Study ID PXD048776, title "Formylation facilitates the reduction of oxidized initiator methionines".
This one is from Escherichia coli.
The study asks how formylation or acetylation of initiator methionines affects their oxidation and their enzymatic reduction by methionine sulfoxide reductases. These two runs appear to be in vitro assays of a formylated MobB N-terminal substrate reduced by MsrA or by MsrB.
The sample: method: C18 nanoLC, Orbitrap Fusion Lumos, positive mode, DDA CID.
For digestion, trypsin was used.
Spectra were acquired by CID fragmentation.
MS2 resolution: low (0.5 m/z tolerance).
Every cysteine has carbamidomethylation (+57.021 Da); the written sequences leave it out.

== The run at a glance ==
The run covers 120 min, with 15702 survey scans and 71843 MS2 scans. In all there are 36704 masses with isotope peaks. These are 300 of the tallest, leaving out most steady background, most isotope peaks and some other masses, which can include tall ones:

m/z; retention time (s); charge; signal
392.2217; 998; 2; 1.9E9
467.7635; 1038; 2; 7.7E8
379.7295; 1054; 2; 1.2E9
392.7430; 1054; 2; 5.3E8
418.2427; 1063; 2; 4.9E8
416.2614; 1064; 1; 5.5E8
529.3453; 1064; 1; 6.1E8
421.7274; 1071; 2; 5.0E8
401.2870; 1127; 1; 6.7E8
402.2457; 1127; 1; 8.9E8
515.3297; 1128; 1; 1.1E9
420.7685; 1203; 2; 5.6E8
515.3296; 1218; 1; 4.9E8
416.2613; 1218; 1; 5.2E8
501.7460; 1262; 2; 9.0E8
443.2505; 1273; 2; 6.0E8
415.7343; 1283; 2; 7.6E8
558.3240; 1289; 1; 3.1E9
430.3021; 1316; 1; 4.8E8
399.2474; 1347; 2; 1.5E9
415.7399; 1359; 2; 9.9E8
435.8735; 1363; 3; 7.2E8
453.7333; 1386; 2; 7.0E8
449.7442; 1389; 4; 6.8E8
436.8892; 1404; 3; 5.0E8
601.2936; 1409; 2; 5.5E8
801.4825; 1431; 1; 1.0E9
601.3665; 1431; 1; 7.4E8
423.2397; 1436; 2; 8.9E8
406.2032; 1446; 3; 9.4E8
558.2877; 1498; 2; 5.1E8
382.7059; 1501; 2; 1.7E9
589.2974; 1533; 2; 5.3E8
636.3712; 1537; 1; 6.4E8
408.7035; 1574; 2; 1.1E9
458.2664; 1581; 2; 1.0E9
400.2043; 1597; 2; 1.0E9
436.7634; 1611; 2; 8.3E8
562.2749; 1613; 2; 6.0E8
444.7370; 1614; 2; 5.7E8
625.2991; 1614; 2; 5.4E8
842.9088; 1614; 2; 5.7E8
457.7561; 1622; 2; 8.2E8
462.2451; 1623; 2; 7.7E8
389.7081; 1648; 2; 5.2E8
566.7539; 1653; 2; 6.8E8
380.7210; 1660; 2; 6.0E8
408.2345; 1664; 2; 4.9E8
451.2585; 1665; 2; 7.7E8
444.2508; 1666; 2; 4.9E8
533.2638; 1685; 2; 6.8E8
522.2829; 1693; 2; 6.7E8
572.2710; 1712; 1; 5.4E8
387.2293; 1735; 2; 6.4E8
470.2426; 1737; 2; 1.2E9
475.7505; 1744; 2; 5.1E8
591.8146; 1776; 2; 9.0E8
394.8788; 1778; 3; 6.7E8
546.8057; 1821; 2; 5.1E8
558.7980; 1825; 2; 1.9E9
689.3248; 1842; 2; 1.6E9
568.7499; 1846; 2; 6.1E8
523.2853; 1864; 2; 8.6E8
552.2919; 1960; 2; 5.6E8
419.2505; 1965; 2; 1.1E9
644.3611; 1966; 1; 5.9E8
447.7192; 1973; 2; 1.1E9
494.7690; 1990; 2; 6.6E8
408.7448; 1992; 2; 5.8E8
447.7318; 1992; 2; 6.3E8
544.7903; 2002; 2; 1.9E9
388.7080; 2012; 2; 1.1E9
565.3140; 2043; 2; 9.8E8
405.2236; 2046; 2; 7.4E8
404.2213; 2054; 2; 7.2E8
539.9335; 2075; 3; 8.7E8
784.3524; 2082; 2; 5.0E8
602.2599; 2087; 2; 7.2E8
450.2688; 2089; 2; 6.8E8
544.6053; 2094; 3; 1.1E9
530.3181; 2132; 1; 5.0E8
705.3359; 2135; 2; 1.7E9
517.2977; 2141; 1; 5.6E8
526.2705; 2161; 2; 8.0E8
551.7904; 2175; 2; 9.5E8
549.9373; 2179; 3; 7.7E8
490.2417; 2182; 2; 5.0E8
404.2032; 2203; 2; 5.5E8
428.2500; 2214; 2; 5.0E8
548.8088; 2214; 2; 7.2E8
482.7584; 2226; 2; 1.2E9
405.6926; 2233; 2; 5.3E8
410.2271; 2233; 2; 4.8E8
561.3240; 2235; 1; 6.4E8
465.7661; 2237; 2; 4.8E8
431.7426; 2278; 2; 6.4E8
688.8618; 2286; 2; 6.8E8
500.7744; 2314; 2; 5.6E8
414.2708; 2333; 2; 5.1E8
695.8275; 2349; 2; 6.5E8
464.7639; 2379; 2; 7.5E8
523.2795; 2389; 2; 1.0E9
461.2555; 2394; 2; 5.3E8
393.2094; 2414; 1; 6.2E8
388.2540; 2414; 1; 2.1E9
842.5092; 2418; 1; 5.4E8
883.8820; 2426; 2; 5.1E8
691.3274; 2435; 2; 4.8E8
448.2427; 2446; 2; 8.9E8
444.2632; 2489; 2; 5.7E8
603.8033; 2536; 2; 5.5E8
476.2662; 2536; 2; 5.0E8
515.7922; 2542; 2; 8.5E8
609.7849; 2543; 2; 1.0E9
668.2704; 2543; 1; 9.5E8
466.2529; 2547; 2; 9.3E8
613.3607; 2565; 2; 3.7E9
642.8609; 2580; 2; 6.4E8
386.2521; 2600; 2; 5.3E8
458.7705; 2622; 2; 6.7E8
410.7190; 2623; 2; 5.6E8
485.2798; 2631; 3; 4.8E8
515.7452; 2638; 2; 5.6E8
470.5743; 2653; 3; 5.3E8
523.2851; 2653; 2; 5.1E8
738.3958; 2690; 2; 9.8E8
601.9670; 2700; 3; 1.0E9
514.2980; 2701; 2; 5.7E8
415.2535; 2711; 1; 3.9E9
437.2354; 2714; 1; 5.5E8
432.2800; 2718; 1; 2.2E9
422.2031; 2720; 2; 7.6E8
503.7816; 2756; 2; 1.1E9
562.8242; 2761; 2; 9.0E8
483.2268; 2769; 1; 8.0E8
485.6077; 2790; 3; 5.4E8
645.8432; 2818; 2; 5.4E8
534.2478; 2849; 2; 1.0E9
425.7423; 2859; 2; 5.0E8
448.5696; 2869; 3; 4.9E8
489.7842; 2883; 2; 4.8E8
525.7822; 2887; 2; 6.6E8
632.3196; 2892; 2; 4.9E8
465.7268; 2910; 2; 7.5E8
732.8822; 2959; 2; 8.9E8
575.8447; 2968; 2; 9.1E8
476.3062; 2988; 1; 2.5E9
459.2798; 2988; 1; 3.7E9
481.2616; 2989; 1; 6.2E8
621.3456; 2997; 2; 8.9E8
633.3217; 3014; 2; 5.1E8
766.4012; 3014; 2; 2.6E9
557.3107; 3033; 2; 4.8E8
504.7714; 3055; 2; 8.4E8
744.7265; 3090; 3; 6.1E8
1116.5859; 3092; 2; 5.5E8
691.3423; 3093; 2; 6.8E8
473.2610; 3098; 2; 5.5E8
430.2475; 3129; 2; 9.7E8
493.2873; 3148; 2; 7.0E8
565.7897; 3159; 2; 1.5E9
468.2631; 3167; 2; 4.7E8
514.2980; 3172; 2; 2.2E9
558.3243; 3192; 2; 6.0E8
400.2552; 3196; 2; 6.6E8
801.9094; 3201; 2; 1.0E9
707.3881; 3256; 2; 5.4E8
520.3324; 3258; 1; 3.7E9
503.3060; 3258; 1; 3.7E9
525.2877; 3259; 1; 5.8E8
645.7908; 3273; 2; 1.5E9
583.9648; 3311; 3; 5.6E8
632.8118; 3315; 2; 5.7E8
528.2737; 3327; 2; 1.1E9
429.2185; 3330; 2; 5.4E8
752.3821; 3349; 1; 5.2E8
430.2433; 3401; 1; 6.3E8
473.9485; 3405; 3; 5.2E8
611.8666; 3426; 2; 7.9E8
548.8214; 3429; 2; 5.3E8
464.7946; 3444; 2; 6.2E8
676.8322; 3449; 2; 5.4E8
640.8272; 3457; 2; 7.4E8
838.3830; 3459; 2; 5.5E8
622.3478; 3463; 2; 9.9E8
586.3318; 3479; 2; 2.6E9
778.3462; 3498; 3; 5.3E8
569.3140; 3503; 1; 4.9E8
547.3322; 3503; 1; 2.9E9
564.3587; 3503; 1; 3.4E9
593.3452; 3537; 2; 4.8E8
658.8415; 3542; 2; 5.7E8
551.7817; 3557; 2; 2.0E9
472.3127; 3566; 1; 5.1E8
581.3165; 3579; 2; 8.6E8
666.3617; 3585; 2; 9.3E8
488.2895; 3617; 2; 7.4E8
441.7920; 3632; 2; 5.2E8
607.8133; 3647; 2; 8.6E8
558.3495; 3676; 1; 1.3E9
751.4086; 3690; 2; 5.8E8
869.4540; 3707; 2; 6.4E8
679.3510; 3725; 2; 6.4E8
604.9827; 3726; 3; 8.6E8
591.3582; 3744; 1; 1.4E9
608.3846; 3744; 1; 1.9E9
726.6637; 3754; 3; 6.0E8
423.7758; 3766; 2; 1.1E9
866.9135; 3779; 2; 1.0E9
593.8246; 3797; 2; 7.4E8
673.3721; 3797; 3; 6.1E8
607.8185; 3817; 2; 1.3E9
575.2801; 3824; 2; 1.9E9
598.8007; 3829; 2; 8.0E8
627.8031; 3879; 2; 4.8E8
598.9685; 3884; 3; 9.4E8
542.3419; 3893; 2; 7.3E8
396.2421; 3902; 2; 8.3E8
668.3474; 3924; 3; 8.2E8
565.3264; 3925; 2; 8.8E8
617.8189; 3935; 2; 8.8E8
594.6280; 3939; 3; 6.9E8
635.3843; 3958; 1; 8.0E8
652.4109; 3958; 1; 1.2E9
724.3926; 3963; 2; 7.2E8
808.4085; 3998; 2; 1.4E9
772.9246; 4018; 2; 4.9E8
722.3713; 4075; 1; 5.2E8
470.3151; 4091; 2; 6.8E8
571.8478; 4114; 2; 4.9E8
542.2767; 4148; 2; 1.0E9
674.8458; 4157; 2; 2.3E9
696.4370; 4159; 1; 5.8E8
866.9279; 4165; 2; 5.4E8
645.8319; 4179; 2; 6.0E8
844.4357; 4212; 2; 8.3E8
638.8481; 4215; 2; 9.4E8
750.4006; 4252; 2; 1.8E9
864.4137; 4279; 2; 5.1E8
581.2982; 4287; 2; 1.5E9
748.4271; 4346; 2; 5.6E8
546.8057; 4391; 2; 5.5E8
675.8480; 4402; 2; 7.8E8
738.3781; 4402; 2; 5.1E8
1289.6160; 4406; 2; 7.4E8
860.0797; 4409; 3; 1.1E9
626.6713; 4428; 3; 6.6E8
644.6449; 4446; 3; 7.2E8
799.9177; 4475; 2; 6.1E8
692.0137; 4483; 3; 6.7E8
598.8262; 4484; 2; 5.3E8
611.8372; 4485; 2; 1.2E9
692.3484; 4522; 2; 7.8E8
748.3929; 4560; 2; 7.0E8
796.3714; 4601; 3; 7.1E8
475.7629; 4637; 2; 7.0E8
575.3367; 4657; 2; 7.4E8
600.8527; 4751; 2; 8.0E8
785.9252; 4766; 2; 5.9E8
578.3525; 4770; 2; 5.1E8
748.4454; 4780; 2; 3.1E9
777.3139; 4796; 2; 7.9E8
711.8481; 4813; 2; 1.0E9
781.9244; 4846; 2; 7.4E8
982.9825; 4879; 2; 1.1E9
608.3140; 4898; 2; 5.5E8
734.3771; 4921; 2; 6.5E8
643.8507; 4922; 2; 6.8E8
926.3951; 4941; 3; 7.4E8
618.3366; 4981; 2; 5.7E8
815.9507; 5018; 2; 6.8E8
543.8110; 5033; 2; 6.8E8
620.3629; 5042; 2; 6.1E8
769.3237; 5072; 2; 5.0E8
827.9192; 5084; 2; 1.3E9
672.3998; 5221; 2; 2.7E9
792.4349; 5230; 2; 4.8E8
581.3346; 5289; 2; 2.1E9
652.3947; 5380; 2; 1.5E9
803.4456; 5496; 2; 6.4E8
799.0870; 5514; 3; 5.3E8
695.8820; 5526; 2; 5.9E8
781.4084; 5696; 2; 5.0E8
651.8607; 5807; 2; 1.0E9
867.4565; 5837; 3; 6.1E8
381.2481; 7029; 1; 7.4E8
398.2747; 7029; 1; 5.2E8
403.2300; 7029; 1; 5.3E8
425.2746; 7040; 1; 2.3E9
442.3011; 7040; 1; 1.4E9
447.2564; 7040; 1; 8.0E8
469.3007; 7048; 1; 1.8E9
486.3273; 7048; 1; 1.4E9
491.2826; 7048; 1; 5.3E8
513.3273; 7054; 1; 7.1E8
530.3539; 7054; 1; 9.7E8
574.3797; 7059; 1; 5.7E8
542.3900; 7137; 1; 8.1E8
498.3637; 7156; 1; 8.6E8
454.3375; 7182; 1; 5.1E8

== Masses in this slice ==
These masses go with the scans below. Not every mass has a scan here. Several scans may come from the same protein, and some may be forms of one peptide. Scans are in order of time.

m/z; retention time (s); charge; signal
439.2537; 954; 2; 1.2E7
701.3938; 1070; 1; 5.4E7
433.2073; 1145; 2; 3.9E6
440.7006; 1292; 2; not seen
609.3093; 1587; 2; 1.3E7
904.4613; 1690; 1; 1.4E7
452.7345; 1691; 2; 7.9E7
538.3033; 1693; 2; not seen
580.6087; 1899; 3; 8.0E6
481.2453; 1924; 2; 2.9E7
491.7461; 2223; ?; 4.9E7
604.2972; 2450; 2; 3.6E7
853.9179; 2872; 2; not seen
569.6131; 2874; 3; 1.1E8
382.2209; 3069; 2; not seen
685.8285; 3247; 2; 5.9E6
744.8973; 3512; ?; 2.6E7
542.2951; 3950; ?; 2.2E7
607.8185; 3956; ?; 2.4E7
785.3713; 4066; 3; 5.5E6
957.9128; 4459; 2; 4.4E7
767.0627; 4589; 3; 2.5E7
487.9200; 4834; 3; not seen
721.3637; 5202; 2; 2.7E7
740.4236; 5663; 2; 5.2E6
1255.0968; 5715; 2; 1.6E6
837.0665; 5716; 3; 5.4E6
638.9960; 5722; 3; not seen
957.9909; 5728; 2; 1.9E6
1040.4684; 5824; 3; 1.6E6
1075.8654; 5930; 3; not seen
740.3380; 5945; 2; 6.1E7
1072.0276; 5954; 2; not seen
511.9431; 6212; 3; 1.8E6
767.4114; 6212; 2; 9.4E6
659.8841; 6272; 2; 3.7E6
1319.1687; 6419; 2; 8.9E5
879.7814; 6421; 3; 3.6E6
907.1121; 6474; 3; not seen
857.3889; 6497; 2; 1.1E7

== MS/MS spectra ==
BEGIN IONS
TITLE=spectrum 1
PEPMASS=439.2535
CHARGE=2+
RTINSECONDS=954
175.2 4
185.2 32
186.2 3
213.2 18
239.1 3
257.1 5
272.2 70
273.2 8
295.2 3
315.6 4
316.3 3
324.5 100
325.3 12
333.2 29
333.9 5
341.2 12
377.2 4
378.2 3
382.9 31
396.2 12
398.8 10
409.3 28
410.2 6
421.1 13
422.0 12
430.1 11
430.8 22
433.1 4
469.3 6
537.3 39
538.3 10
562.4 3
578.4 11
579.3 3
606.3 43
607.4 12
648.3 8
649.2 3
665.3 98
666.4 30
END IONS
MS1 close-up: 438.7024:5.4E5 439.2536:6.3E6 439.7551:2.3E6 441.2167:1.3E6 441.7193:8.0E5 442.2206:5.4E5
Peak annotations:
* 175.2 = y1
* 185.2 = a2
* 213.2 = b2
* 272.2 = y2
* 333.2 = y5++
* 341.2 = b3
* 382.9 = y6++
* 409.3 = y3
* 410.2 = y3 iso1
* 430.1 = precursor-H2O++
* 469.3 = b4
* 537.3 = y4
* 538.3 = y4 iso1
* 578.4 = a5
* 606.3 = b5
* 607.4 = b5 iso1
* 648.3 = y5-NH3
* 649.2 = y5-NH3 iso1
* 665.3 = y5
* 666.4 = y5 iso1
Top candidate: LVQQHPR (confidence 0.99)
Source protein: Proline/betaine transporter (proP, P0C0L8)

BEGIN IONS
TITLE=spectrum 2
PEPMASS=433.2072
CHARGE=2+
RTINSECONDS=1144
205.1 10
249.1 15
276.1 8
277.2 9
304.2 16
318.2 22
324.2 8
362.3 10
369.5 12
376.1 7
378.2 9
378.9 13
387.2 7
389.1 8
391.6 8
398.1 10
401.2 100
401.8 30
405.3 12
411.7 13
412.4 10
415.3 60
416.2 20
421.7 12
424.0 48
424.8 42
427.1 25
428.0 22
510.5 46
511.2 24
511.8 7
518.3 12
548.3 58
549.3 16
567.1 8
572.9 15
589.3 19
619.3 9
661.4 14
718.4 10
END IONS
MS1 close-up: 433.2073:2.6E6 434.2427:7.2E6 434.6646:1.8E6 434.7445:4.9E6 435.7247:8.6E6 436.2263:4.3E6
Peak annotations:
* 205.1 = b2
* 318.2 = b3
* 362.3 = y3
* 424.0 = precursor-H2O++
* 548.3 = y5
* 549.3 = y5 iso1
* 661.4 = y6
* 718.4 = y7
Top candidate: M[+15.9949]GLDATNK (confidence 0.98)
Source protein: 3-octaprenyl-4-hydroxybenzoate carboxy-lyase (ubiD, P58194)

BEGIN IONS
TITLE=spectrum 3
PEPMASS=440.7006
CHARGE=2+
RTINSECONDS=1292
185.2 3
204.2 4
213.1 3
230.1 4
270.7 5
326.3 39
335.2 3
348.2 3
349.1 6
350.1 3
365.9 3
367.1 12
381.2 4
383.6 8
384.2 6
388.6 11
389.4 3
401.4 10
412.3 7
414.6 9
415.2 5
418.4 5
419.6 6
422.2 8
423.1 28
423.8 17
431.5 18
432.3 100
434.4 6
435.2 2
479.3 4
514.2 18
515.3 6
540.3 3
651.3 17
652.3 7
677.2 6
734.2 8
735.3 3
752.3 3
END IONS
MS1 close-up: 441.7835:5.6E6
Peak annotations:
* 204.2 = y2
* 213.1 = b2-NH3
* 230.1 = b2
* 326.3 = y5++
* 367.1 = b3 or y3
* 383.6 = y6++
* 431.5 = precursor-H2O++
* 514.2 = y4
* 515.3 = y4 iso1
* 651.3 = y5
* 652.3 = y5 iso1
* 677.2 = b5
* 734.2 = b6
* 735.3 = b6 iso1
Top candidate: NDHFYGK (confidence 0.99)
Source protein: DNA-binding transcriptional activator EvgA (evgA, P0ACZ6)

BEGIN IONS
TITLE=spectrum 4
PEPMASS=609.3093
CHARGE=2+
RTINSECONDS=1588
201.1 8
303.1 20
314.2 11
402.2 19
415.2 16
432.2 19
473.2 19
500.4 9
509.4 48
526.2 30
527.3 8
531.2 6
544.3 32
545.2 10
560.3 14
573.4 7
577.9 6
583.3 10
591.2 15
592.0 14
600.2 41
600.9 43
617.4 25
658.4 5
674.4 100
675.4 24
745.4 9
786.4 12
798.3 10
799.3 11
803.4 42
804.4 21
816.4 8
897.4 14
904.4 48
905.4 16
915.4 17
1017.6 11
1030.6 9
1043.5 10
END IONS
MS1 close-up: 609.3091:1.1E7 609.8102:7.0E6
Peak annotations:
* 201.1 = b2
* 303.1 = y2
* 314.2 = b3
* 402.2 = y3
* 415.2 = b4
* 473.2 = y4
* 500.4 = y10-H2O++
* 509.4 = y10++
* 526.2 = b5-H2O
* 527.3 = b5-H2O iso1
* 544.3 = b5
* 545.2 = b5 iso1
* 560.3 = y5
* 573.4 = a6
* 583.3 = b6-H2O
* 600.2 = precursor-H2O++
* 617.4 = y6
* 658.4 = b7
* 674.4 = y7
* 675.4 = y7 iso1
* 745.4 = b8
* 786.4 = y8-NH3
* 798.3 = b9-H2O
* 803.4 = y8
* 804.4 = y8 iso1
* 816.4 = b9
* 897.4 = b10-H2O
* 904.4 = y9
* 905.4 = y9 iso1
* 915.4 = b10
* 1017.6 = y10
* 1043.5 = b11
Top candidate: AELTEGGSAVQR (confidence 0.99)
Source protein: DNA-binding transcriptional activator EvgA (evgA, P0ACZ6)

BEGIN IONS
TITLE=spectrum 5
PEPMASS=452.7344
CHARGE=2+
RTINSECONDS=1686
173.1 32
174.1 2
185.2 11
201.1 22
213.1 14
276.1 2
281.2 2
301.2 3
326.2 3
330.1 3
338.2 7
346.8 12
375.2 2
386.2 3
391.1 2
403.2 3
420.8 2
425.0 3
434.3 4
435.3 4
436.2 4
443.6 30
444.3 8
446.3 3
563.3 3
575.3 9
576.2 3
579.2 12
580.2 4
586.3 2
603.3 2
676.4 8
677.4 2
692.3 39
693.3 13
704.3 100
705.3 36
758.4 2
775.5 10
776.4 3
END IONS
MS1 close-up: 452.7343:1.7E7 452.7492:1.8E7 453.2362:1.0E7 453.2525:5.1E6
Peak annotations:
* 173.1 = a2
* 201.1 = b2
* 276.1 = y2
* 330.1 = b3
* 375.2 = y3
* 443.6 = precursor-H2O++
* 446.3 = y4
* 575.3 = y5
* 576.2 = y5 iso1
* 704.3 = y6
* 705.3 = y6 iso1
* 758.4 = b7
Top candidate: SIEEAVEK (confidence 0.99)
Source protein: ATP synthase subunit beta (atpD, P0ABB6)

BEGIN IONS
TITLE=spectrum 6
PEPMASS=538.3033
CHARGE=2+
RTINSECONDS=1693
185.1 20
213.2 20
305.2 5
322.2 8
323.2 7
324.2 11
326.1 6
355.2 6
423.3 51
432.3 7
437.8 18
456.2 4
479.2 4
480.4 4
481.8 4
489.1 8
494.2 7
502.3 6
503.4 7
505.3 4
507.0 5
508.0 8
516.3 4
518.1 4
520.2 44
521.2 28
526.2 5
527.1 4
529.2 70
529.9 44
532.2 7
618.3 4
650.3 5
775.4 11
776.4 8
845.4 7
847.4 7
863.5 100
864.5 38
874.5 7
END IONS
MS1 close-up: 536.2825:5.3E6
Peak annotations:
* 185.1 = a2
* 213.2 = b2
* 423.3 = y8-H2O++
* 432.3 = y8++
* 481.8 = y9++
* 489.1 = y4
* 529.2 = precursor-H2O++
* 618.3 = y5
* 845.4 = y8-H2O
* 863.5 = y8
* 864.5 = y8 iso1
Top candidate: LVSGTEIQTK (confidence 0.99)
Source protein: Inner membrane protein YeeR (yeeR, P76361)

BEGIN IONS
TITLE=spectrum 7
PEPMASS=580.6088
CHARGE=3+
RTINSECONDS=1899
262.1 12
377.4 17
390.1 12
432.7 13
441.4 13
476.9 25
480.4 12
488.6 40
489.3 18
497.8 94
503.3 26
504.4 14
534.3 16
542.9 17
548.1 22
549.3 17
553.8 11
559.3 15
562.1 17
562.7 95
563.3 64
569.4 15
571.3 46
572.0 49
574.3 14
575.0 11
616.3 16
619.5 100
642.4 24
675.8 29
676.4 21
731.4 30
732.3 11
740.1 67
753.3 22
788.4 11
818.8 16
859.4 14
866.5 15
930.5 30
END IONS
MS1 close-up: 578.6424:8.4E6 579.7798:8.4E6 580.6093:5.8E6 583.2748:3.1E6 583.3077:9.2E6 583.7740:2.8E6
Peak annotations:
* 262.1 = b2
* 377.4 = y7++
* 390.1 = b3
* 441.4 = y8++
* 476.9 = y9++
* 503.3 = b4
* 534.3 = y10++
* 542.9 = b10++ or y15+++
* 562.7 = y11++
* 616.3 = b5
* 619.5 = y12++
* 675.8 = y13++
* 740.1 = y14++
* 753.3 = y7
* 788.4 = b7
* 859.4 = b8
Top candidate: NM[+15.9949]QLLGDAQPHTGGER (confidence 0.99)
Source protein: ATP-dependent RNA helicase DeaD (deaD, Q8XA87)

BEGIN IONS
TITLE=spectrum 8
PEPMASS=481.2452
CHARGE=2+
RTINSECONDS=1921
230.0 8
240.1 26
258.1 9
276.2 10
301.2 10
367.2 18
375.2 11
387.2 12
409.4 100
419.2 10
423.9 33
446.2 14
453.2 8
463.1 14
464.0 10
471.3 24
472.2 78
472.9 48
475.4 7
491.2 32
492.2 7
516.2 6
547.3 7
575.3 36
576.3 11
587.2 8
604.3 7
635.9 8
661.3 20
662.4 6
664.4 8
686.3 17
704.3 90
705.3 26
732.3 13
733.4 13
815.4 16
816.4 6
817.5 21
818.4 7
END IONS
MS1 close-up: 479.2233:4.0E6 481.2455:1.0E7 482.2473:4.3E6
Compared with scan 5, the neutral mass is about 57.02 Da heavier. The peaks in common include scan 5's y2, y3, y4, y5 and y6. Shifted by that mass: scan 5's b2 to 258.1 (b3 here), b3 to 387.2 (b4 here), b7 to 815.4 (b8 here).
Peak annotations:
* 230.0 = a3
* 240.1 = b3-H2O
* 258.1 = b3
* 276.2 = y2
* 375.2 = y3
* 387.2 = b4
* 409.4 = y7++
* 446.2 = y4
* 472.2 = precursor-H2O++
* 516.2 = b5
* 575.3 = y5
* 576.3 = y5 iso1
* 587.2 = b6
* 686.3 = b7
* 704.3 = y6
* 705.3 = y6 iso1
* 815.4 = b8
* 816.4 = b8 iso1
* 817.5 = y7
* 818.4 = y7 iso1
Top candidate: GSIEEAVEK (confidence 0.99)
Source protein: ATP synthase subunit beta (atpD, P0ABB6)

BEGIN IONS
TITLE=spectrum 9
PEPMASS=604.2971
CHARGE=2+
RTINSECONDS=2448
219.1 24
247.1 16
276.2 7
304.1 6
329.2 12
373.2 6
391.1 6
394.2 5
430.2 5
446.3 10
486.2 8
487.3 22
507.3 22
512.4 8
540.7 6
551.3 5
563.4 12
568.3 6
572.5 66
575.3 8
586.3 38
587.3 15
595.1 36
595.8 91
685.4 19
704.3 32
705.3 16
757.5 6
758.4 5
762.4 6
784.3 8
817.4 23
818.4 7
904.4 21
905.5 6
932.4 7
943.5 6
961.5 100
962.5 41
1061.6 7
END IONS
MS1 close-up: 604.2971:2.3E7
Compared with scan 8, the neutral mass is about 246.10 Da heavier. Recurring here: scan 8's y4, y5, y6 and y7. Moved by the same mass: that scan's b5 to 762.4 (b7 here), b7 to 932.4 (b9 here), b8 to 1061.6 (b10 here).
Peak annotations:
* 219.1 = a2
* 247.1 = b2
* 304.1 = b3
* 373.2 = b4-H2O
* 391.1 = b4
* 446.3 = y4
* 486.2 = b5-H2O
* 487.3 = b5-NH3
* 575.3 = y5
* 595.1 = precursor-H2O++
* 704.3 = y6
* 705.3 = y6 iso1
* 762.4 = b7
* 817.4 = y7
* 818.4 = y7 iso1
* 904.4 = y8
* 905.5 = y8 iso1
* 932.4 = b9
* 943.5 = y9-H2O
* 961.5 = y9
* 962.5 = y9 iso1
* 1061.6 = b10
Top candidate: M[+15.9949]VGSIEEAVEK (confidence 0.99)
Source protein: ATP synthase subunit beta (atpD, P0ABB6)

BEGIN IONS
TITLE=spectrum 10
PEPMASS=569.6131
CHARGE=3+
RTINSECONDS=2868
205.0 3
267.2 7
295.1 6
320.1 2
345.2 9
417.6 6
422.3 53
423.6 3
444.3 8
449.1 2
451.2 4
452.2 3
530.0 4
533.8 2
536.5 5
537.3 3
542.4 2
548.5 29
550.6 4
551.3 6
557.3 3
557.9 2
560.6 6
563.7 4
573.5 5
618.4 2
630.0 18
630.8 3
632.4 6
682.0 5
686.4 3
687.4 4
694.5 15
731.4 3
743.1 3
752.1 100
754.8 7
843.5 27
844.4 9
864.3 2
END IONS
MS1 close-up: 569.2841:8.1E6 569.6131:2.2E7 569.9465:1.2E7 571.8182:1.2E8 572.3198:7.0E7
Peak annotations:
* 205.0 = b2
* 320.1 = b3
* 345.2 = y3
* 444.3 = y4
* 449.1 = b4
* 530.0 = y9++
* 557.3 = y5
* 573.5 = y10++
* 630.0 = y11++
* 632.4 = b11++
* 682.0 = b12++
* 694.5 = y12++
* 731.4 = b13++
* 752.1 = y13++
Top candidate: GM[+15.9949]DELSEEDKLVVAR (confidence 0.99)
Source protein: ATP synthase subunit beta (atpD, P0ABB6)

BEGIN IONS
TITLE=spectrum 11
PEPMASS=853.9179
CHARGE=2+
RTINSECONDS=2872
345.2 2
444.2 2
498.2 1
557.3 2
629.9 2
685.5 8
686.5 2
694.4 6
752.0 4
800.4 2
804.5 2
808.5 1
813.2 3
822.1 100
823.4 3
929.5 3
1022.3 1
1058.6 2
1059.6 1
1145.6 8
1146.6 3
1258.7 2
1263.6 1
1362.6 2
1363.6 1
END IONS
The same neutral mass as scan 10, at another charge and at about the same time. Recurring here: that scan's y3, y4, y5, y12++ and y13++.
Peak annotations:
* 345.2 = y3
* 444.2 = y4
* 557.3 = y5
* 685.5 = y6
* 686.5 = y6 iso1
* 694.4 = y12++
* 752.0 = y13++
* 800.4 = y7
* 929.5 = y8
* 1022.3 = b9
* 1058.6 = y9
* 1059.6 = y9 iso1
* 1145.6 = y10
* 1146.6 = y10 iso1
* 1258.7 = y11
* 1263.6 = b11
* 1362.6 = b12
* 1363.6 = b12 iso1
Top candidate: GM[+15.9949]DELSEEDKLVVAR (confidence 0.99)
Source protein: ATP synthase subunit beta (atpD, P0ABB6)

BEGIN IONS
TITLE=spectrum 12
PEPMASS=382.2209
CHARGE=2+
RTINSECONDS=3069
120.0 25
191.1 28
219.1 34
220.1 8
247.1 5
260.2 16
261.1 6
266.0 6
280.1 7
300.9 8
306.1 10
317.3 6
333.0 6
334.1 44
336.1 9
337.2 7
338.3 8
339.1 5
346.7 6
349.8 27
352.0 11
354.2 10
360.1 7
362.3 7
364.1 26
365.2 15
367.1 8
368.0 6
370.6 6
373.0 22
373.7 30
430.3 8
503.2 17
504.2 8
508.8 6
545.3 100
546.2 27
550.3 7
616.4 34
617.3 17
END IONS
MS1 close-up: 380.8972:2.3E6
Peak annotations:
* 191.1 = a2
* 219.1 = b2
* 260.2 = y2
* 306.1 = a3
* 317.3 = y3
* 334.1 = b3
* 430.3 = y4
* 504.2 = b5
* 545.3 = y5
* 546.2 = y5 iso1
* 616.4 = y6
Top candidate: FADLGLK (confidence 0.99)
Source protein: ATP-dependent RNA helicase DeaD (deaD, Q8XA87)

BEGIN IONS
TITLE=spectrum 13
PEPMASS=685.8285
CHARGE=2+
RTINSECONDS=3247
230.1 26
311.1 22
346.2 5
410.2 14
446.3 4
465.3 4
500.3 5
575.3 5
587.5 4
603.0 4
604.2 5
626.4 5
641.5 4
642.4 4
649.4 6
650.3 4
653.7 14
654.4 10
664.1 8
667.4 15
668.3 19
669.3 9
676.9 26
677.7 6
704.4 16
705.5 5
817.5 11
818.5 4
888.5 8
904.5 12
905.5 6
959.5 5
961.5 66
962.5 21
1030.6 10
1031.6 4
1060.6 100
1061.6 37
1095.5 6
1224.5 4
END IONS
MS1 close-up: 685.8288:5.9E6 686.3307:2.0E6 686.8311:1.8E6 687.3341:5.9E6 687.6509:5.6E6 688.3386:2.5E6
Compared with scan 9, the neutral mass is about 163.06 Da heavier. The peaks in common include that scan's y4, y5, y6, y7, y8 and y9. Moved by the same mass: that scan's b2 to 410.2 (b3 here), b9 to 1095.5 (b10 here), b10 to 1224.5 (b11 here).
Peak annotations:
* 311.1 = b2
* 410.2 = b3
* 446.3 = y4
* 575.3 = y5
* 604.2 = y11++
* 649.4 = b6-H2O
* 667.4 = b6
* 676.9 = precursor-H2O++
* 704.4 = y6
* 705.5 = y6 iso1
* 817.5 = y7
* 818.5 = y7 iso1
* 904.5 = y8
* 905.5 = y8 iso1
* 961.5 = y9
* 962.5 = y9 iso1
* 1060.6 = y10
* 1061.6 = y10 iso1
* 1095.5 = b10
* 1224.5 = b11
Top candidate: YM[+15.9949]VGSIEEAVEK (confidence 0.99)
Source protein: ATP synthase subunit beta (atpD, P0ABB6)

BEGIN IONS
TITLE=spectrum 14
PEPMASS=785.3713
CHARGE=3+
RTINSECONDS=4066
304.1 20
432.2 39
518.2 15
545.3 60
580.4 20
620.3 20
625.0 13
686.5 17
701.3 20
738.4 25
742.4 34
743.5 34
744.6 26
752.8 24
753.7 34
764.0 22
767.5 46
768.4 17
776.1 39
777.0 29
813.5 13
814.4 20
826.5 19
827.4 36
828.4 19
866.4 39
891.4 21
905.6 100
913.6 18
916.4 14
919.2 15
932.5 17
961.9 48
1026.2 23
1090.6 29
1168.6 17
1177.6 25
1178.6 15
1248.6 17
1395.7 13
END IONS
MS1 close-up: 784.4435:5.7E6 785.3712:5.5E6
Peak annotations:
* 304.1 = y2
* 432.2 = y3
* 518.2 = b5
* 545.3 = y4
* 580.4 = b11-H2O++ or y10-H2O++
* 625.0 = b12++
* 701.3 = y6
* 738.4 = b7
* 753.7 = b14++
* 827.4 = b15++
* 866.4 = b8
* 905.6 = b17++
* 919.2 = y16++
* 961.9 = b18++
* 1026.2 = b19++
* 1090.6 = b20++
* 1177.6 = y10 or b11
* 1248.6 = b12
Top candidate: M[+31.9898]PSAVGYQPTLAEEM[+15.9949]GVLQER (confidence 0.35); something unlisted (confidence 0.65)
Source protein: ATP synthase subunit beta (atpD, P0ABB6), if the peptide is right

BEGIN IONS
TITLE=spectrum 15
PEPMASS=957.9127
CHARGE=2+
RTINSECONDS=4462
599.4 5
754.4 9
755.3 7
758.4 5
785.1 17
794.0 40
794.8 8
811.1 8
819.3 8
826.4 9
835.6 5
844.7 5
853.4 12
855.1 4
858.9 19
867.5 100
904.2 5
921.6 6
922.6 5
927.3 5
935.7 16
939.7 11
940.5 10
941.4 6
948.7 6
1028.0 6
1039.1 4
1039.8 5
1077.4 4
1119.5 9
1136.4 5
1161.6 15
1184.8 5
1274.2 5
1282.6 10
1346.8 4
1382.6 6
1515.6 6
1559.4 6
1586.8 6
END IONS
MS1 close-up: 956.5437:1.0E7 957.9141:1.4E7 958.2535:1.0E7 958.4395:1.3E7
Peak annotations:
* 754.4 = y6
* 758.4 = b13++
* 785.1 = b14-H2O++
* 794.0 = b14++
* 867.5 = y7
* 1119.5 = y9
* 1161.6 = b10
* 1282.6 = y10
* 1515.6 = b13
* 1586.8 = b14
Top candidate: GIM[+15.9949]EGEYDHLPEQAFY (confidence 0.75); something unlisted (confidence 0.25)
Source protein: ATP synthase subunit beta (atpD, P0ABB6), if the peptide is right

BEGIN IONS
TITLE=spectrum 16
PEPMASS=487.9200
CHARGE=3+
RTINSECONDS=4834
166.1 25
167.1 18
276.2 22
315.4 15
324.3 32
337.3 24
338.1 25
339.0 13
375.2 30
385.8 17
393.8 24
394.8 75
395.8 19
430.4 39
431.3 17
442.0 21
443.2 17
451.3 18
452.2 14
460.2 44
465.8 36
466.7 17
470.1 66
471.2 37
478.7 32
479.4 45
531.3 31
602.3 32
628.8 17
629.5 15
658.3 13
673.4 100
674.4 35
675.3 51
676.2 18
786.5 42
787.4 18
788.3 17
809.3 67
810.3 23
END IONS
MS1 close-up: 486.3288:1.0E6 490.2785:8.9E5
Peak annotations:
* 337.3 = y7++
* 385.8 = b7-H2O++
* 393.8 = y8++
* 394.8 = b7++
* 430.4 = b8++
* 465.8 = b9++
* 531.3 = y5
* 602.3 = y6
* 658.3 = b6-NH3 or b13++
* 673.4 = y7
* 674.4 = y7 iso1
* 675.3 = b6
* 676.2 = b6 iso1
* 786.5 = y8
* 787.4 = y8 iso1
Top candidate: EGM[+15.9949]NNIIAAIEAAK picked at isotope +1 (confidence 0.80); something unlisted (confidence 0.20)
Source protein: DNA-binding transcriptional activator EvgA (evgA, P0ACZ6), if the peptide is right

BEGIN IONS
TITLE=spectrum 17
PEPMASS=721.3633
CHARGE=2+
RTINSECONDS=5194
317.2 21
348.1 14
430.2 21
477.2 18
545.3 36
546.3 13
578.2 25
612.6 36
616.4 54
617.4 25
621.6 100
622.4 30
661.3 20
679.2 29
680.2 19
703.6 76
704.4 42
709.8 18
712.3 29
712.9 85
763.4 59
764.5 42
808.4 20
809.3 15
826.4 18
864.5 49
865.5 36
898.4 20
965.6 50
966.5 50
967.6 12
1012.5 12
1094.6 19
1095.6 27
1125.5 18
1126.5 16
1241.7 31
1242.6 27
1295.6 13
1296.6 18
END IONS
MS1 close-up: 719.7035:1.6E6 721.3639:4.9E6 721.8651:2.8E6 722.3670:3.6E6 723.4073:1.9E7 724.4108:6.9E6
Against scan 12, the neutral mass is about 678.28 Da heavier. Recurring here: that scan's y3, y4, y5 and y6. Moved by the same mass: that scan's b3 to 1012.5 (b9 here).
Peak annotations:
* 317.2 = y3
* 348.1 = b3
* 430.2 = y4
* 477.2 = b4
* 545.3 = y5
* 546.3 = y5 iso1
* 578.2 = b5
* 616.4 = y6
* 617.4 = y6 iso1
* 621.6 = y11++
* 661.3 = b6-H2O
* 679.2 = b6
* 712.3 = precursor-H2O++
* 763.4 = y7
* 808.4 = b7-H2O
* 826.4 = b7
* 864.5 = y8
* 965.6 = y9
* 1012.5 = b9
* 1094.6 = y10
* 1125.5 = b10
* 1126.5 = b10 iso1
* 1241.7 = y11
* 1242.6 = y11 iso1
* 1295.6 = b12
Top candidate: AEFETTFADLGLK (confidence 0.99)
Source protein: ATP-dependent RNA helicase DeaD (deaD, Q8XA87)

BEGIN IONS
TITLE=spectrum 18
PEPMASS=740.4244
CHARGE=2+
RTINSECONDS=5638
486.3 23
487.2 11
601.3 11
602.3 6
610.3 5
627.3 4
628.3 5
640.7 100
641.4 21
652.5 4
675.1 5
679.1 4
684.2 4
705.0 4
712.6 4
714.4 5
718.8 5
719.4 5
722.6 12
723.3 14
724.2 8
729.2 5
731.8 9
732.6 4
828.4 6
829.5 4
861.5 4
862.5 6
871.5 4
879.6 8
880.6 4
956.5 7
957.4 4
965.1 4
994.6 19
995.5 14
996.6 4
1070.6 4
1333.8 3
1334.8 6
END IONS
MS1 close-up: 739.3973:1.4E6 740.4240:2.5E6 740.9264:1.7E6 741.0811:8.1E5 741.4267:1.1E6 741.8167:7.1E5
Peak annotations:
* 486.3 = y4
* 601.3 = y5
* 640.7 = y11++
* 652.5 = b6
* 714.4 = y6
* 828.4 = y7
* 829.5 = y7 iso1
* 861.5 = b8-H2O
* 862.5 = b8-NH3
* 879.6 = b8
* 880.6 = b8 iso1
* 956.5 = y8
* 957.4 = y8 iso1
* 994.6 = b9
* 995.5 = b9 iso1
* 1333.8 = b12
Top candidate: SLPLLQNLDPELK (confidence 0.99)
Source protein: ATP-dependent RNA helicase DeaD (deaD, Q8XA87)

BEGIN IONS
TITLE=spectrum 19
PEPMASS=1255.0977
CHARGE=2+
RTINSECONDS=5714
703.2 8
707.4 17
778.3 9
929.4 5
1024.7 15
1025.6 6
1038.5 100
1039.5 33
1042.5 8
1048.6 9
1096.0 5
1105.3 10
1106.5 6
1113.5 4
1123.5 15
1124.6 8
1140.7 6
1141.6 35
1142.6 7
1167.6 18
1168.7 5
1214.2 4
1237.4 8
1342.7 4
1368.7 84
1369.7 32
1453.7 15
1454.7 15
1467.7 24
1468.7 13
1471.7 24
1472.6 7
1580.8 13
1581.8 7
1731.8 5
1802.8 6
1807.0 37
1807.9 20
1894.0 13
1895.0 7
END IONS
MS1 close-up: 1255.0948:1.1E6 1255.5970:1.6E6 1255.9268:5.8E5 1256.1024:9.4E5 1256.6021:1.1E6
Peak annotations:
* 703.2 = b7
* 707.4 = y6
* 778.3 = y7
* 929.4 = b9
* 1038.5 = y9
* 1039.5 = y9 iso1
* 1042.5 = b10
* 1048.6 = y19++
* 1096.0 = y20-H2O++
* 1105.3 = y20++
* 1113.5 = a11
* 1123.5 = b11-H2O
* 1140.7 = y21++
* 1141.6 = b11
* 1142.6 = b11 iso1
* 1167.6 = y10
* 1168.7 = y10 iso1
* 1342.7 = b13
* 1368.7 = y12
* 1369.7 = y12 iso1
* 1453.7 = b14-H2O
* 1467.7 = y13
* 1468.7 = y13 iso1
* 1471.7 = b14
* 1472.6 = b14 iso1
* 1580.8 = y14
* 1581.8 = y14 iso1
* 1731.8 = b16
* 1802.8 = b17
* 1807.0 = y16
* 1807.9 = y16 iso1
* 1894.0 = y17
* 1895.0 = y17 iso1
Top candidate: NDALSDSPELVNSEPYAGGWIFK (confidence 0.99)
Source protein: Glycine cleavage system H protein (gcvH, P0A6U0)

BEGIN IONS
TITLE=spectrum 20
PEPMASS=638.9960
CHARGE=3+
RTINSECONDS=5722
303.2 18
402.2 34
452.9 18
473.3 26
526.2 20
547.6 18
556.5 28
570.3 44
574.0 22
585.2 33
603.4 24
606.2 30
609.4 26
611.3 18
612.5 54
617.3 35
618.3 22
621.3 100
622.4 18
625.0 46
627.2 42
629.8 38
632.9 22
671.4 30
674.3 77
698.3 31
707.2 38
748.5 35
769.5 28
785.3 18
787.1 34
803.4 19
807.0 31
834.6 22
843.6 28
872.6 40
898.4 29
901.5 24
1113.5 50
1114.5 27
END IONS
Against scan 4, the neutral mass is about 697.36 Da heavier. Shared peaks include that scan's y2, y3, y4, y6, y7 and y8. Shifted by that mass: scan 4's b2 to 898.4 (b8 here).
Peak annotations:
* 303.2 = y2
* 402.2 = y3
* 452.9 = y9++
* 473.3 = y4
* 574.0 = y11++
* 585.2 = b5
* 609.4 = y12++
* 612.5 = b11-H2O++
* 617.3 = y6
* 621.3 = b11++
* 632.9 = precursor-H2O+++
* 674.3 = y7
* 698.3 = b6
* 748.5 = b15-H2O++
* 769.5 = b7
* 785.3 = y8-H2O
* 787.1 = y15++
* 803.4 = y8
* 807.0 = b16++
* 834.6 = y16-H2O++
* 843.6 = y16++
* 898.4 = b8
* 901.5 = y17++
Top candidate: NDIEILAELTEGGSAVQR (confidence 0.99)
Source protein: DNA-binding transcriptional activator EvgA (evgA, P0ACZ6)

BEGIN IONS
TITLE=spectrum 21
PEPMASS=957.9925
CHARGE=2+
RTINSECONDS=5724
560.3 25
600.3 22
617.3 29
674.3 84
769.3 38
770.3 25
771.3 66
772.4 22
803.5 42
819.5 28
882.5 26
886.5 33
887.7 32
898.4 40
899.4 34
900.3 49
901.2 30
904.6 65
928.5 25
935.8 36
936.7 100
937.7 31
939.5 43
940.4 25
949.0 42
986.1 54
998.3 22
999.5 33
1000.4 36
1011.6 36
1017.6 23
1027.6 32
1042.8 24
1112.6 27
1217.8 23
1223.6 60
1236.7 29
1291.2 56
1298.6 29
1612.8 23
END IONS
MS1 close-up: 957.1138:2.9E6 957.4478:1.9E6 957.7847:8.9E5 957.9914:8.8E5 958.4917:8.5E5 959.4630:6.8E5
The same neutral mass as scan 20, at another charge and at about the same time. Recurring here: scan 20's b7, b8, y6, y7 and y8.
Peak annotations:
* 560.3 = y5
* 600.3 = y6-NH3 or y12-H2O++
* 617.3 = y6
* 674.3 = y7
* 769.3 = b7
* 770.3 = b7 iso1
* 803.5 = y8
* 898.4 = b8
* 904.6 = y9
* 949.0 = precursor-H2O++
* 1011.6 = b9
* 1017.6 = y10
* 1112.6 = b10
* 1217.8 = y12
* 1223.6 = b11-H2O
* 1298.6 = b12
* 1612.8 = b16
Top candidate: NDIEILAELTEGGSAVQR (confidence 0.99)
Source protein: DNA-binding transcriptional activator EvgA (evgA, P0ACZ6)

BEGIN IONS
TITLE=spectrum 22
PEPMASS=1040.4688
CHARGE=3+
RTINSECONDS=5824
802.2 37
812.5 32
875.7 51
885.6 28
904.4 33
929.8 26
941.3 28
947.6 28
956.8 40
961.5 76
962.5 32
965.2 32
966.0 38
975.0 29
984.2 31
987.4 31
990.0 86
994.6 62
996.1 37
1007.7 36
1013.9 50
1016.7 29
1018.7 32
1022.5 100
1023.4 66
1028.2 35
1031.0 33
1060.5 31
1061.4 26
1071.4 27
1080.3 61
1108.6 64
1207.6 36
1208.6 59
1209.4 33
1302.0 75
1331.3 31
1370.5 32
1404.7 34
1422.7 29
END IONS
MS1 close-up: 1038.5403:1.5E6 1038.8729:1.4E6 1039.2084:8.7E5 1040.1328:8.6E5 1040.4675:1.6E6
Peak annotations:
* 802.2 = b14++
* 875.7 = b15++
* 904.4 = y8
* 929.8 = y24+++
* 956.8 = b16++
* 961.5 = y9
* 962.5 = y9 iso1
* 1060.5 = y10
* 1061.4 = y10 iso1
* 1071.4 = b18-H2O++ or b18-NH3++
* 1080.3 = b18++
* 1108.6 = b19++
* 1207.6 = y11
* 1208.6 = b21++
* 1370.5 = y12
* 1422.7 = b25++
Top candidate: GIM[+31.9898]EGEYDHLPEQAFYM[+15.9949]VGSIEEAVEK (confidence 0.30); something unlisted (confidence 0.70)
Source protein: ATP synthase subunit beta (atpD, P0ABB6), if the peptide is right

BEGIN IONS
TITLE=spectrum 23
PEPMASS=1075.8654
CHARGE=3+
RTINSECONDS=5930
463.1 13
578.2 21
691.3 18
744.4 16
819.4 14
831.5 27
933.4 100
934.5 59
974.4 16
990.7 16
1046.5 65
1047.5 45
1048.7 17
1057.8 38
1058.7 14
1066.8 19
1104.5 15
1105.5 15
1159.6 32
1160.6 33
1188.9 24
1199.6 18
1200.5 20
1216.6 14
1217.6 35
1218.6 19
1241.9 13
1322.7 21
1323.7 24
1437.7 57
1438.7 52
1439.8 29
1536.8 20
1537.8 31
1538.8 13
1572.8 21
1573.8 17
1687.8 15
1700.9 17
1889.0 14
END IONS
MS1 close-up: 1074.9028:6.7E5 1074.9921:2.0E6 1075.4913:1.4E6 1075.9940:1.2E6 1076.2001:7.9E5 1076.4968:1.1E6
Peak annotations:
* 744.4 = y8
* 831.5 = y9
* 974.4 = b17++
* 1046.5 = y20-H2O++
* 1537.8 = b14-H2O
Top candidate: M[+15.9949]DPARDTVLVENTPIDYLDFASPVSGLGSK picked at isotope +2 (confidence 0.50); M[+15.9949]DPARDTVLVEN[+0.9840]TPIDYLDFASPVSGLGSK picked at isotope +1 (confidence 0.05); something unlisted (confidence 0.45)
Deamidation and a 13C precursor both add about 1 Da.
Source protein: 3-octaprenyl-4-hydroxybenzoate carboxy-lyase (ubiD, P58194), if the peptide is right

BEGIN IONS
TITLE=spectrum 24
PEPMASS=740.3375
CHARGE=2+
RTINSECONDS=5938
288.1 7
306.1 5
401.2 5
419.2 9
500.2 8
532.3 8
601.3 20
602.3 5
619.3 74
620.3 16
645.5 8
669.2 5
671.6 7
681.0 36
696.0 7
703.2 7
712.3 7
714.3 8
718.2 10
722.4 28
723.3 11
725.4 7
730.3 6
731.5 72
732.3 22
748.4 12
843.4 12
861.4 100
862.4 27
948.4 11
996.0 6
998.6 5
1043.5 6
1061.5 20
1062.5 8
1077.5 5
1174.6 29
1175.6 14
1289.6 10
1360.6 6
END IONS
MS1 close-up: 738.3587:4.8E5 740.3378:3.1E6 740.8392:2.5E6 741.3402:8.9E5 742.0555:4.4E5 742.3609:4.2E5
Peak annotations:
* 288.1 = y3-H2O
* 306.1 = y3
* 401.2 = y4-H2O
* 419.2 = y4
* 532.3 = y5
* 601.3 = y6-H2O or b6-H2O
* 619.3 = y6
* 620.3 = y6 iso1
* 714.3 = b7-H2O
* 730.3 = y7-H2O
* 731.5 = precursor-H2O++
* 748.4 = y7
* 843.4 = b8-H2O
* 861.4 = y8
* 862.4 = y8 iso1
* 948.4 = b9
* 1043.5 = b10-H2O
* 1061.5 = b10
* 1062.5 = b10 iso1
* 1077.5 = y10
* 1174.6 = b11
* 1175.6 = b11 iso1
* 1289.6 = b12
* 1360.6 = b13
Top candidate: ASDESELESLLDAT (confidence 0.99)
Source protein: Glycine cleavage system H protein (gcvH, P0A6U0)

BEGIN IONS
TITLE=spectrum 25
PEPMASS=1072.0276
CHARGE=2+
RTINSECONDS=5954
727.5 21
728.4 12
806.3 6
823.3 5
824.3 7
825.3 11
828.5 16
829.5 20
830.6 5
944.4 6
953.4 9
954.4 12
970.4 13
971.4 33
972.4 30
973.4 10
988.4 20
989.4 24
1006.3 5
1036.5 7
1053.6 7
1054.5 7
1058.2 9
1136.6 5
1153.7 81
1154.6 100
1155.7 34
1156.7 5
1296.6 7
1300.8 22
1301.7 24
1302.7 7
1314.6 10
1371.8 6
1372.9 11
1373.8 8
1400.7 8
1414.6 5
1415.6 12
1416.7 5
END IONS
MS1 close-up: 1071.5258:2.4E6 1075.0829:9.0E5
Peak annotations:
* 727.5 = y7
* 728.4 = y7 iso1
* 823.3 = b7-H2O
* 824.3 = b7-NH3
* 828.5 = y8
* 970.4 = b8-H2O
* 971.4 = b8-NH3
* 988.4 = b8
* 1136.6 = y11-NH3
* 1153.7 = y11
* 1296.6 = b11-NH3
* 1300.8 = y12
* 1371.8 = y13
* 1414.6 = b12
Top candidate: TYFDNEAFPDLTPELGALK picked at isotope +2 (confidence 0.90)
Source protein: Phosphoglycerol transferase I (mdoB, Q8XB59)

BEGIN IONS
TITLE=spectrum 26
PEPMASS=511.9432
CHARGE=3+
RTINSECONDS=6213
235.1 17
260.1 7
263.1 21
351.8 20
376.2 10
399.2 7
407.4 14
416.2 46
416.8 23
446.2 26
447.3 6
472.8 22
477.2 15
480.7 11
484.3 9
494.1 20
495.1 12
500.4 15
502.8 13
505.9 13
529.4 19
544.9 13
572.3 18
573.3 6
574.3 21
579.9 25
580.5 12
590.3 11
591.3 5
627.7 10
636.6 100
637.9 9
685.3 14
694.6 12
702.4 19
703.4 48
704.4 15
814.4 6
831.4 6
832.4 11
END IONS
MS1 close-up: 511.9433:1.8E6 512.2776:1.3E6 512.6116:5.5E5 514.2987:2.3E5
Peak annotations:
* 235.1 = a2
* 260.1 = y2
* 263.1 = b2
* 351.8 = y6++
* 376.2 = b3
* 416.2 = y7++
* 446.2 = y4
* 447.3 = y4 iso1
* 472.8 = y8++
* 477.2 = b4
* 480.7 = b8++
* 505.9 = precursor-H2O+++
* 529.4 = y9++
* 544.9 = b9++
* 572.3 = b5-H2O
* 574.3 = y5
* 579.9 = y10++
* 590.3 = b5
* 591.3 = b5 iso1
* 636.6 = y11++
* 637.9 = b11++
* 694.6 = b12++
* 702.4 = y6
* 703.4 = b6
* 704.4 = b6 iso1
* 831.4 = y7
* 832.4 = b7
Top candidate: DFLTLLEQQGELK (confidence 0.99)
Source protein: 3-octaprenyl-4-hydroxybenzoate carboxy-lyase (ubiD, P58194)

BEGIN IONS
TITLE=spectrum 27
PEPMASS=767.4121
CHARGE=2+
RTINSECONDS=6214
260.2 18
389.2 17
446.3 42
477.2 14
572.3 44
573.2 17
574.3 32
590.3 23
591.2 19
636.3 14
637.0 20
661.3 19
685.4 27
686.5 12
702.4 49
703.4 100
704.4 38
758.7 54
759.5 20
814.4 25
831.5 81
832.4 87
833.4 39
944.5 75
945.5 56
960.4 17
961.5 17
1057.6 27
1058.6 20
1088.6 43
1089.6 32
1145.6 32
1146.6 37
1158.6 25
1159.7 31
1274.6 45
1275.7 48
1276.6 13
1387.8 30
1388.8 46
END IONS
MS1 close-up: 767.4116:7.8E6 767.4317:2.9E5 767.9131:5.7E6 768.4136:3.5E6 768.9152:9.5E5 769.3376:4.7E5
The same neutral mass as scan 26, in a different charge state and at about the same time. Recurring here: scan 26's b6, b7, y2, y4, y5, y6, y7 and y11++.
Peak annotations:
* 260.2 = y2
* 389.2 = y3
* 446.3 = y4
* 477.2 = b4
* 572.3 = b5-H2O
* 573.2 = b5-H2O iso1
* 574.3 = y5
* 590.3 = b5
* 636.3 = y11++
* 685.4 = b6-H2O or y6-NH3
* 702.4 = y6
* 703.4 = b6
* 704.4 = b6 iso1
* 758.7 = precursor-H2O++
* 814.4 = b7-H2O or y7-NH3
* 831.5 = y7
* 832.4 = b7
* 833.4 = b7 iso1
* 944.5 = y8
* 945.5 = y8 iso1
* 960.4 = b8
* 1057.6 = y9
* 1058.6 = y9 iso1
* 1088.6 = b9
* 1089.6 = b9 iso1
* 1145.6 = b10
* 1158.6 = y10
* 1274.6 = b11
* 1387.8 = b12
Top candidate: DFLTLLEQQGELK (confidence 0.99)
Source protein: 3-octaprenyl-4-hydroxybenzoate carboxy-lyase (ubiD, P58194)

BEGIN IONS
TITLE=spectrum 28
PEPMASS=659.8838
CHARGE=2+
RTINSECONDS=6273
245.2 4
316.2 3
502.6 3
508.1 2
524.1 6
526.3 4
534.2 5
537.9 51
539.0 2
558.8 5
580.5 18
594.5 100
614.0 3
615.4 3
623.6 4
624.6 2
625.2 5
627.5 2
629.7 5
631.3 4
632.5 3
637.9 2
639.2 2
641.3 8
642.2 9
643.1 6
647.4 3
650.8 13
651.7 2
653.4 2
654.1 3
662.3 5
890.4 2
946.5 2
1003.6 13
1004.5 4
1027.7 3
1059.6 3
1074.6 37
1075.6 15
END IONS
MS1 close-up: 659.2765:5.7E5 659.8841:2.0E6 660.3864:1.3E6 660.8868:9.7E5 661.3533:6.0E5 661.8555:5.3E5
Peak annotations:
* 245.2 = y2
* 316.2 = y3
* 534.2 = b4
* 537.9 = b9++
* 594.5 = b10++
* 650.8 = precursor-H2O++
* 662.3 = b5
* 890.4 = b7
* 1003.6 = b8
* 1004.5 = b8 iso1
* 1027.7 = y9
* 1074.6 = b9
* 1075.6 = b9 iso1
Top candidate: YQELKDIIAIL (confidence 0.99)
Source protein: ATP synthase subunit beta (atpD, P0ABB6)

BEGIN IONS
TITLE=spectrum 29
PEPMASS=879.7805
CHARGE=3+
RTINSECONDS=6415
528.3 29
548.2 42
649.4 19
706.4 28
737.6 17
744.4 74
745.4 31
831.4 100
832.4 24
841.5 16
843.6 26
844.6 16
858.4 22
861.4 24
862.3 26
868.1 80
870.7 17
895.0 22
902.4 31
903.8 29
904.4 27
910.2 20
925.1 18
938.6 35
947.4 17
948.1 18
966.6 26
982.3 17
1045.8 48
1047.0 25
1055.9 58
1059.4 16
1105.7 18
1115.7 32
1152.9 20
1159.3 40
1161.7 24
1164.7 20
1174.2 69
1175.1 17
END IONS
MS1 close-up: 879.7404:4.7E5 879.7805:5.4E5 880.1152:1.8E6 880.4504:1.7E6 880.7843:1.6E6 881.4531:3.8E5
Peak annotations:
* 528.3 = b5
* 548.2 = y6
* 737.6 = b13++
* 744.4 = y8
* 745.4 = y8 iso1
* 831.4 = y9
* 832.4 = y9 iso1
* 895.0 = b16-H2O++
* 902.4 = y10
* 903.8 = b16++
* 925.1 = y18-H2O++
* 938.6 = b17-H2O++
* 947.4 = b17++
* 1045.8 = b19++
* 1055.9 = y20++
* 1161.7 = y22++
* 1174.2 = b22++
Top candidate: DTVLVENTPIDYLDFASPVSGLGSK (confidence 0.90)
Source protein: 3-octaprenyl-4-hydroxybenzoate carboxy-lyase (ubiD, P58194)

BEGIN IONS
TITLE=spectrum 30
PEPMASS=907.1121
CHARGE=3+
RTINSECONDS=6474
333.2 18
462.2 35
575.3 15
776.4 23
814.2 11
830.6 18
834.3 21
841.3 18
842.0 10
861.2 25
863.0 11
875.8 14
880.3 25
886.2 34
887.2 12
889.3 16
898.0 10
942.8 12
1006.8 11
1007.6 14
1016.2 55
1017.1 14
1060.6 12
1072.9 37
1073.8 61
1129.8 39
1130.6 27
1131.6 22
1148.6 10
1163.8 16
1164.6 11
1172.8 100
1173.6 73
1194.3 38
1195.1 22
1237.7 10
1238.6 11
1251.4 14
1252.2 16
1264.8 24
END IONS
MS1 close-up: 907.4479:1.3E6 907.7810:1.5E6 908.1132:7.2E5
Peak annotations:
* 333.2 = y3
* 462.2 = y4
* 575.3 = y5
* 830.6 = b17++
* 1007.6 = b20-H2O++
* 1016.2 = b20++
* 1060.6 = y9
* 1072.9 = b21++
* 1129.8 = b22++
* 1148.6 = b11
* 1172.8 = y23++
* 1194.3 = b23++
* 1237.7 = b24++
Top candidate: DFLPGM[+15.9949]LDATAGGVVQADEQLLESAR (confidence 0.90)
Source protein: Uncharacterized Nudix hydrolase YfcD (yfcD, P65558)

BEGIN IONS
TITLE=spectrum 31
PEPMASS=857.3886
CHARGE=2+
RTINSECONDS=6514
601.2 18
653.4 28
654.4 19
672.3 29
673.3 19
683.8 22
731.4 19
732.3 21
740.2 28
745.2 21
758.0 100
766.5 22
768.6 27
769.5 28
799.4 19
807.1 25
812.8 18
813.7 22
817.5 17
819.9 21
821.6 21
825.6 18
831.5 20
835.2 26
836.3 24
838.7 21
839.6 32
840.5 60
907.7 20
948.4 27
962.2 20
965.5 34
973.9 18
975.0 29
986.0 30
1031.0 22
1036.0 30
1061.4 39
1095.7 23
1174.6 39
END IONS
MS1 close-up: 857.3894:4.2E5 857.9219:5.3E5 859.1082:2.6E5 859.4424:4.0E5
Against scan 24, this peptide measures about 234.10 Da heavier. The peaks in common include scan 24's b9, b10 and b11. Shifted by that mass: that scan's y4 to 653.4 (y6 here), y5 to 766.5 (y7 here), y8 to 1095.7 (y10 here).
Peak annotations:
* 601.2 = b6-H2O
* 653.4 = y6
* 732.3 = b7
* 766.5 = y7
* 948.4 = b9
* 1061.4 = b10
* 1095.7 = y10
* 1174.6 = b11
Top candidate: ASDESELESLLDATAY (confidence 0.80); something unlisted (confidence 0.20)
Source protein: Glycine cleavage system H protein (gcvH, P0A6U0), if the peptide is right

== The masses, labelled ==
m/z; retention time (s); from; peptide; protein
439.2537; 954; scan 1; LVQQHPR; proP
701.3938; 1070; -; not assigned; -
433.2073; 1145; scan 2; M[+15.9949]GLDATNK; ubiD
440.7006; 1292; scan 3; NDHFYGK; evgA
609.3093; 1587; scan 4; AELTEGGSAVQR; evgA
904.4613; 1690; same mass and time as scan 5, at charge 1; SIEEAVEK; atpD
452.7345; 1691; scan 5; SIEEAVEK; atpD
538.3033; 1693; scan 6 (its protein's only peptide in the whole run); LVSGTEIQTK; yeeR (rests on one peptide)
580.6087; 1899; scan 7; NM[+15.9949]QLLGDAQPHTGGER; deaD
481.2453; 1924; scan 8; GSIEEAVEK; atpD
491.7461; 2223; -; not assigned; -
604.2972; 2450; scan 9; M[+15.9949]VGSIEEAVEK; atpD
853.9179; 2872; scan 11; GM[+15.9949]DELSEEDKLVVAR; atpD
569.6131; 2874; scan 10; GM[+15.9949]DELSEEDKLVVAR; atpD
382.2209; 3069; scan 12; FADLGLK; deaD
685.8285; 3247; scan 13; YM[+15.9949]VGSIEEAVEK; atpD
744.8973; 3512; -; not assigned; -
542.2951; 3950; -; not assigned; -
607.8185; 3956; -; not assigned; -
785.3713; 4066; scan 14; M[+31.9898]PSAVGYQPTLAEEM[+15.9949]GVLQER (only a guess); atpD, if the peptide is right
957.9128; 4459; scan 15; GIM[+15.9949]EGEYDHLPEQAFY (uncertain); atpD, if the peptide is right
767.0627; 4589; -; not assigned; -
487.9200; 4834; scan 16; EGM[+15.9949]NNIIAAIEAAK picked at isotope +1 (uncertain); evgA, if the peptide is right
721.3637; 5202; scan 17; AEFETTFADLGLK; deaD
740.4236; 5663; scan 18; SLPLLQNLDPELK; deaD
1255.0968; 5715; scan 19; NDALSDSPELVNSEPYAGGWIFK; gcvH
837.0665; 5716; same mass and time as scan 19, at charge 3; NDALSDSPELVNSEPYAGGWIFK; gcvH
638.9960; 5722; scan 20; NDIEILAELTEGGSAVQR; evgA
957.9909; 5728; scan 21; NDIEILAELTEGGSAVQR; evgA
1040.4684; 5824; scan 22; GIM[+31.9898]EGEYDHLPEQAFYM[+15.9949]VGSIEEAVEK (only a guess); atpD, if the peptide is right
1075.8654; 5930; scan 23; M[+15.9949]DPARDTVLVENTPIDYLDFASPVSGLGSK picked at isotope +2 (uncertain); ubiD, if the peptide is right
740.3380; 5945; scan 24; ASDESELESLLDAT; gcvH
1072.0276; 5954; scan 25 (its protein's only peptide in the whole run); TYFDNEAFPDLTPELGALK picked at isotope +2; mdoB (rests on one peptide)
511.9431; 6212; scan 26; DFLTLLEQQGELK; ubiD
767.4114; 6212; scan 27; DFLTLLEQQGELK; ubiD
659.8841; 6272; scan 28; YQELKDIIAIL; atpD
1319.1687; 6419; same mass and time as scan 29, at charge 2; DTVLVENTPIDYLDFASPVSGLGSK; ubiD
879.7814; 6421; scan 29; DTVLVENTPIDYLDFASPVSGLGSK; ubiD
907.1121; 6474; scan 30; DFLPGM[+15.9949]LDATAGGVVQADEQLLESAR; yfcD
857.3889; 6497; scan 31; ASDESELESLLDATAY (uncertain); gcvH, if the peptide is right

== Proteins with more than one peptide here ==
- Scans 2, 26, 27 and 29: 3 peptides of 3-octaprenyl-4-hydroxybenzoate carboxy-lyase (ubiD, P58194). These scans cover residues 11-23 and 426-458 of its 497 residues. Scan 23 may belong here too.
- Scans 3, 4, 20 and 21: 3 peptides of DNA-binding transcriptional activator EvgA (evgA, P0ACZ6). These scans cover residues 23-40 and 83-89 of its 204 residues. Scan 16 may belong here too.
- Scans 5, 8, 9, 10, 11, 13 and 28: 6 peptides of ATP synthase subunit beta (atpD, P0ABB6). These scans cover residues 368-393 and 445-456 of its 460 residues. Scans 14, 15 and 22 may belong here too.
- Scans 7, 12, 17 and 18: 4 peptides of ATP-dependent RNA helicase DeaD (deaD, Q8XA87). These scans cover residues 2-14, 61-73 and 556-571 of its 629 residues.
- Scans 19 and 24: 2 peptides of Glycine cleavage system H protein (gcvH, P0A6U0). These scans cover residues 82-104 and 107-120 of its 129 residues. Scan 31 may belong here too.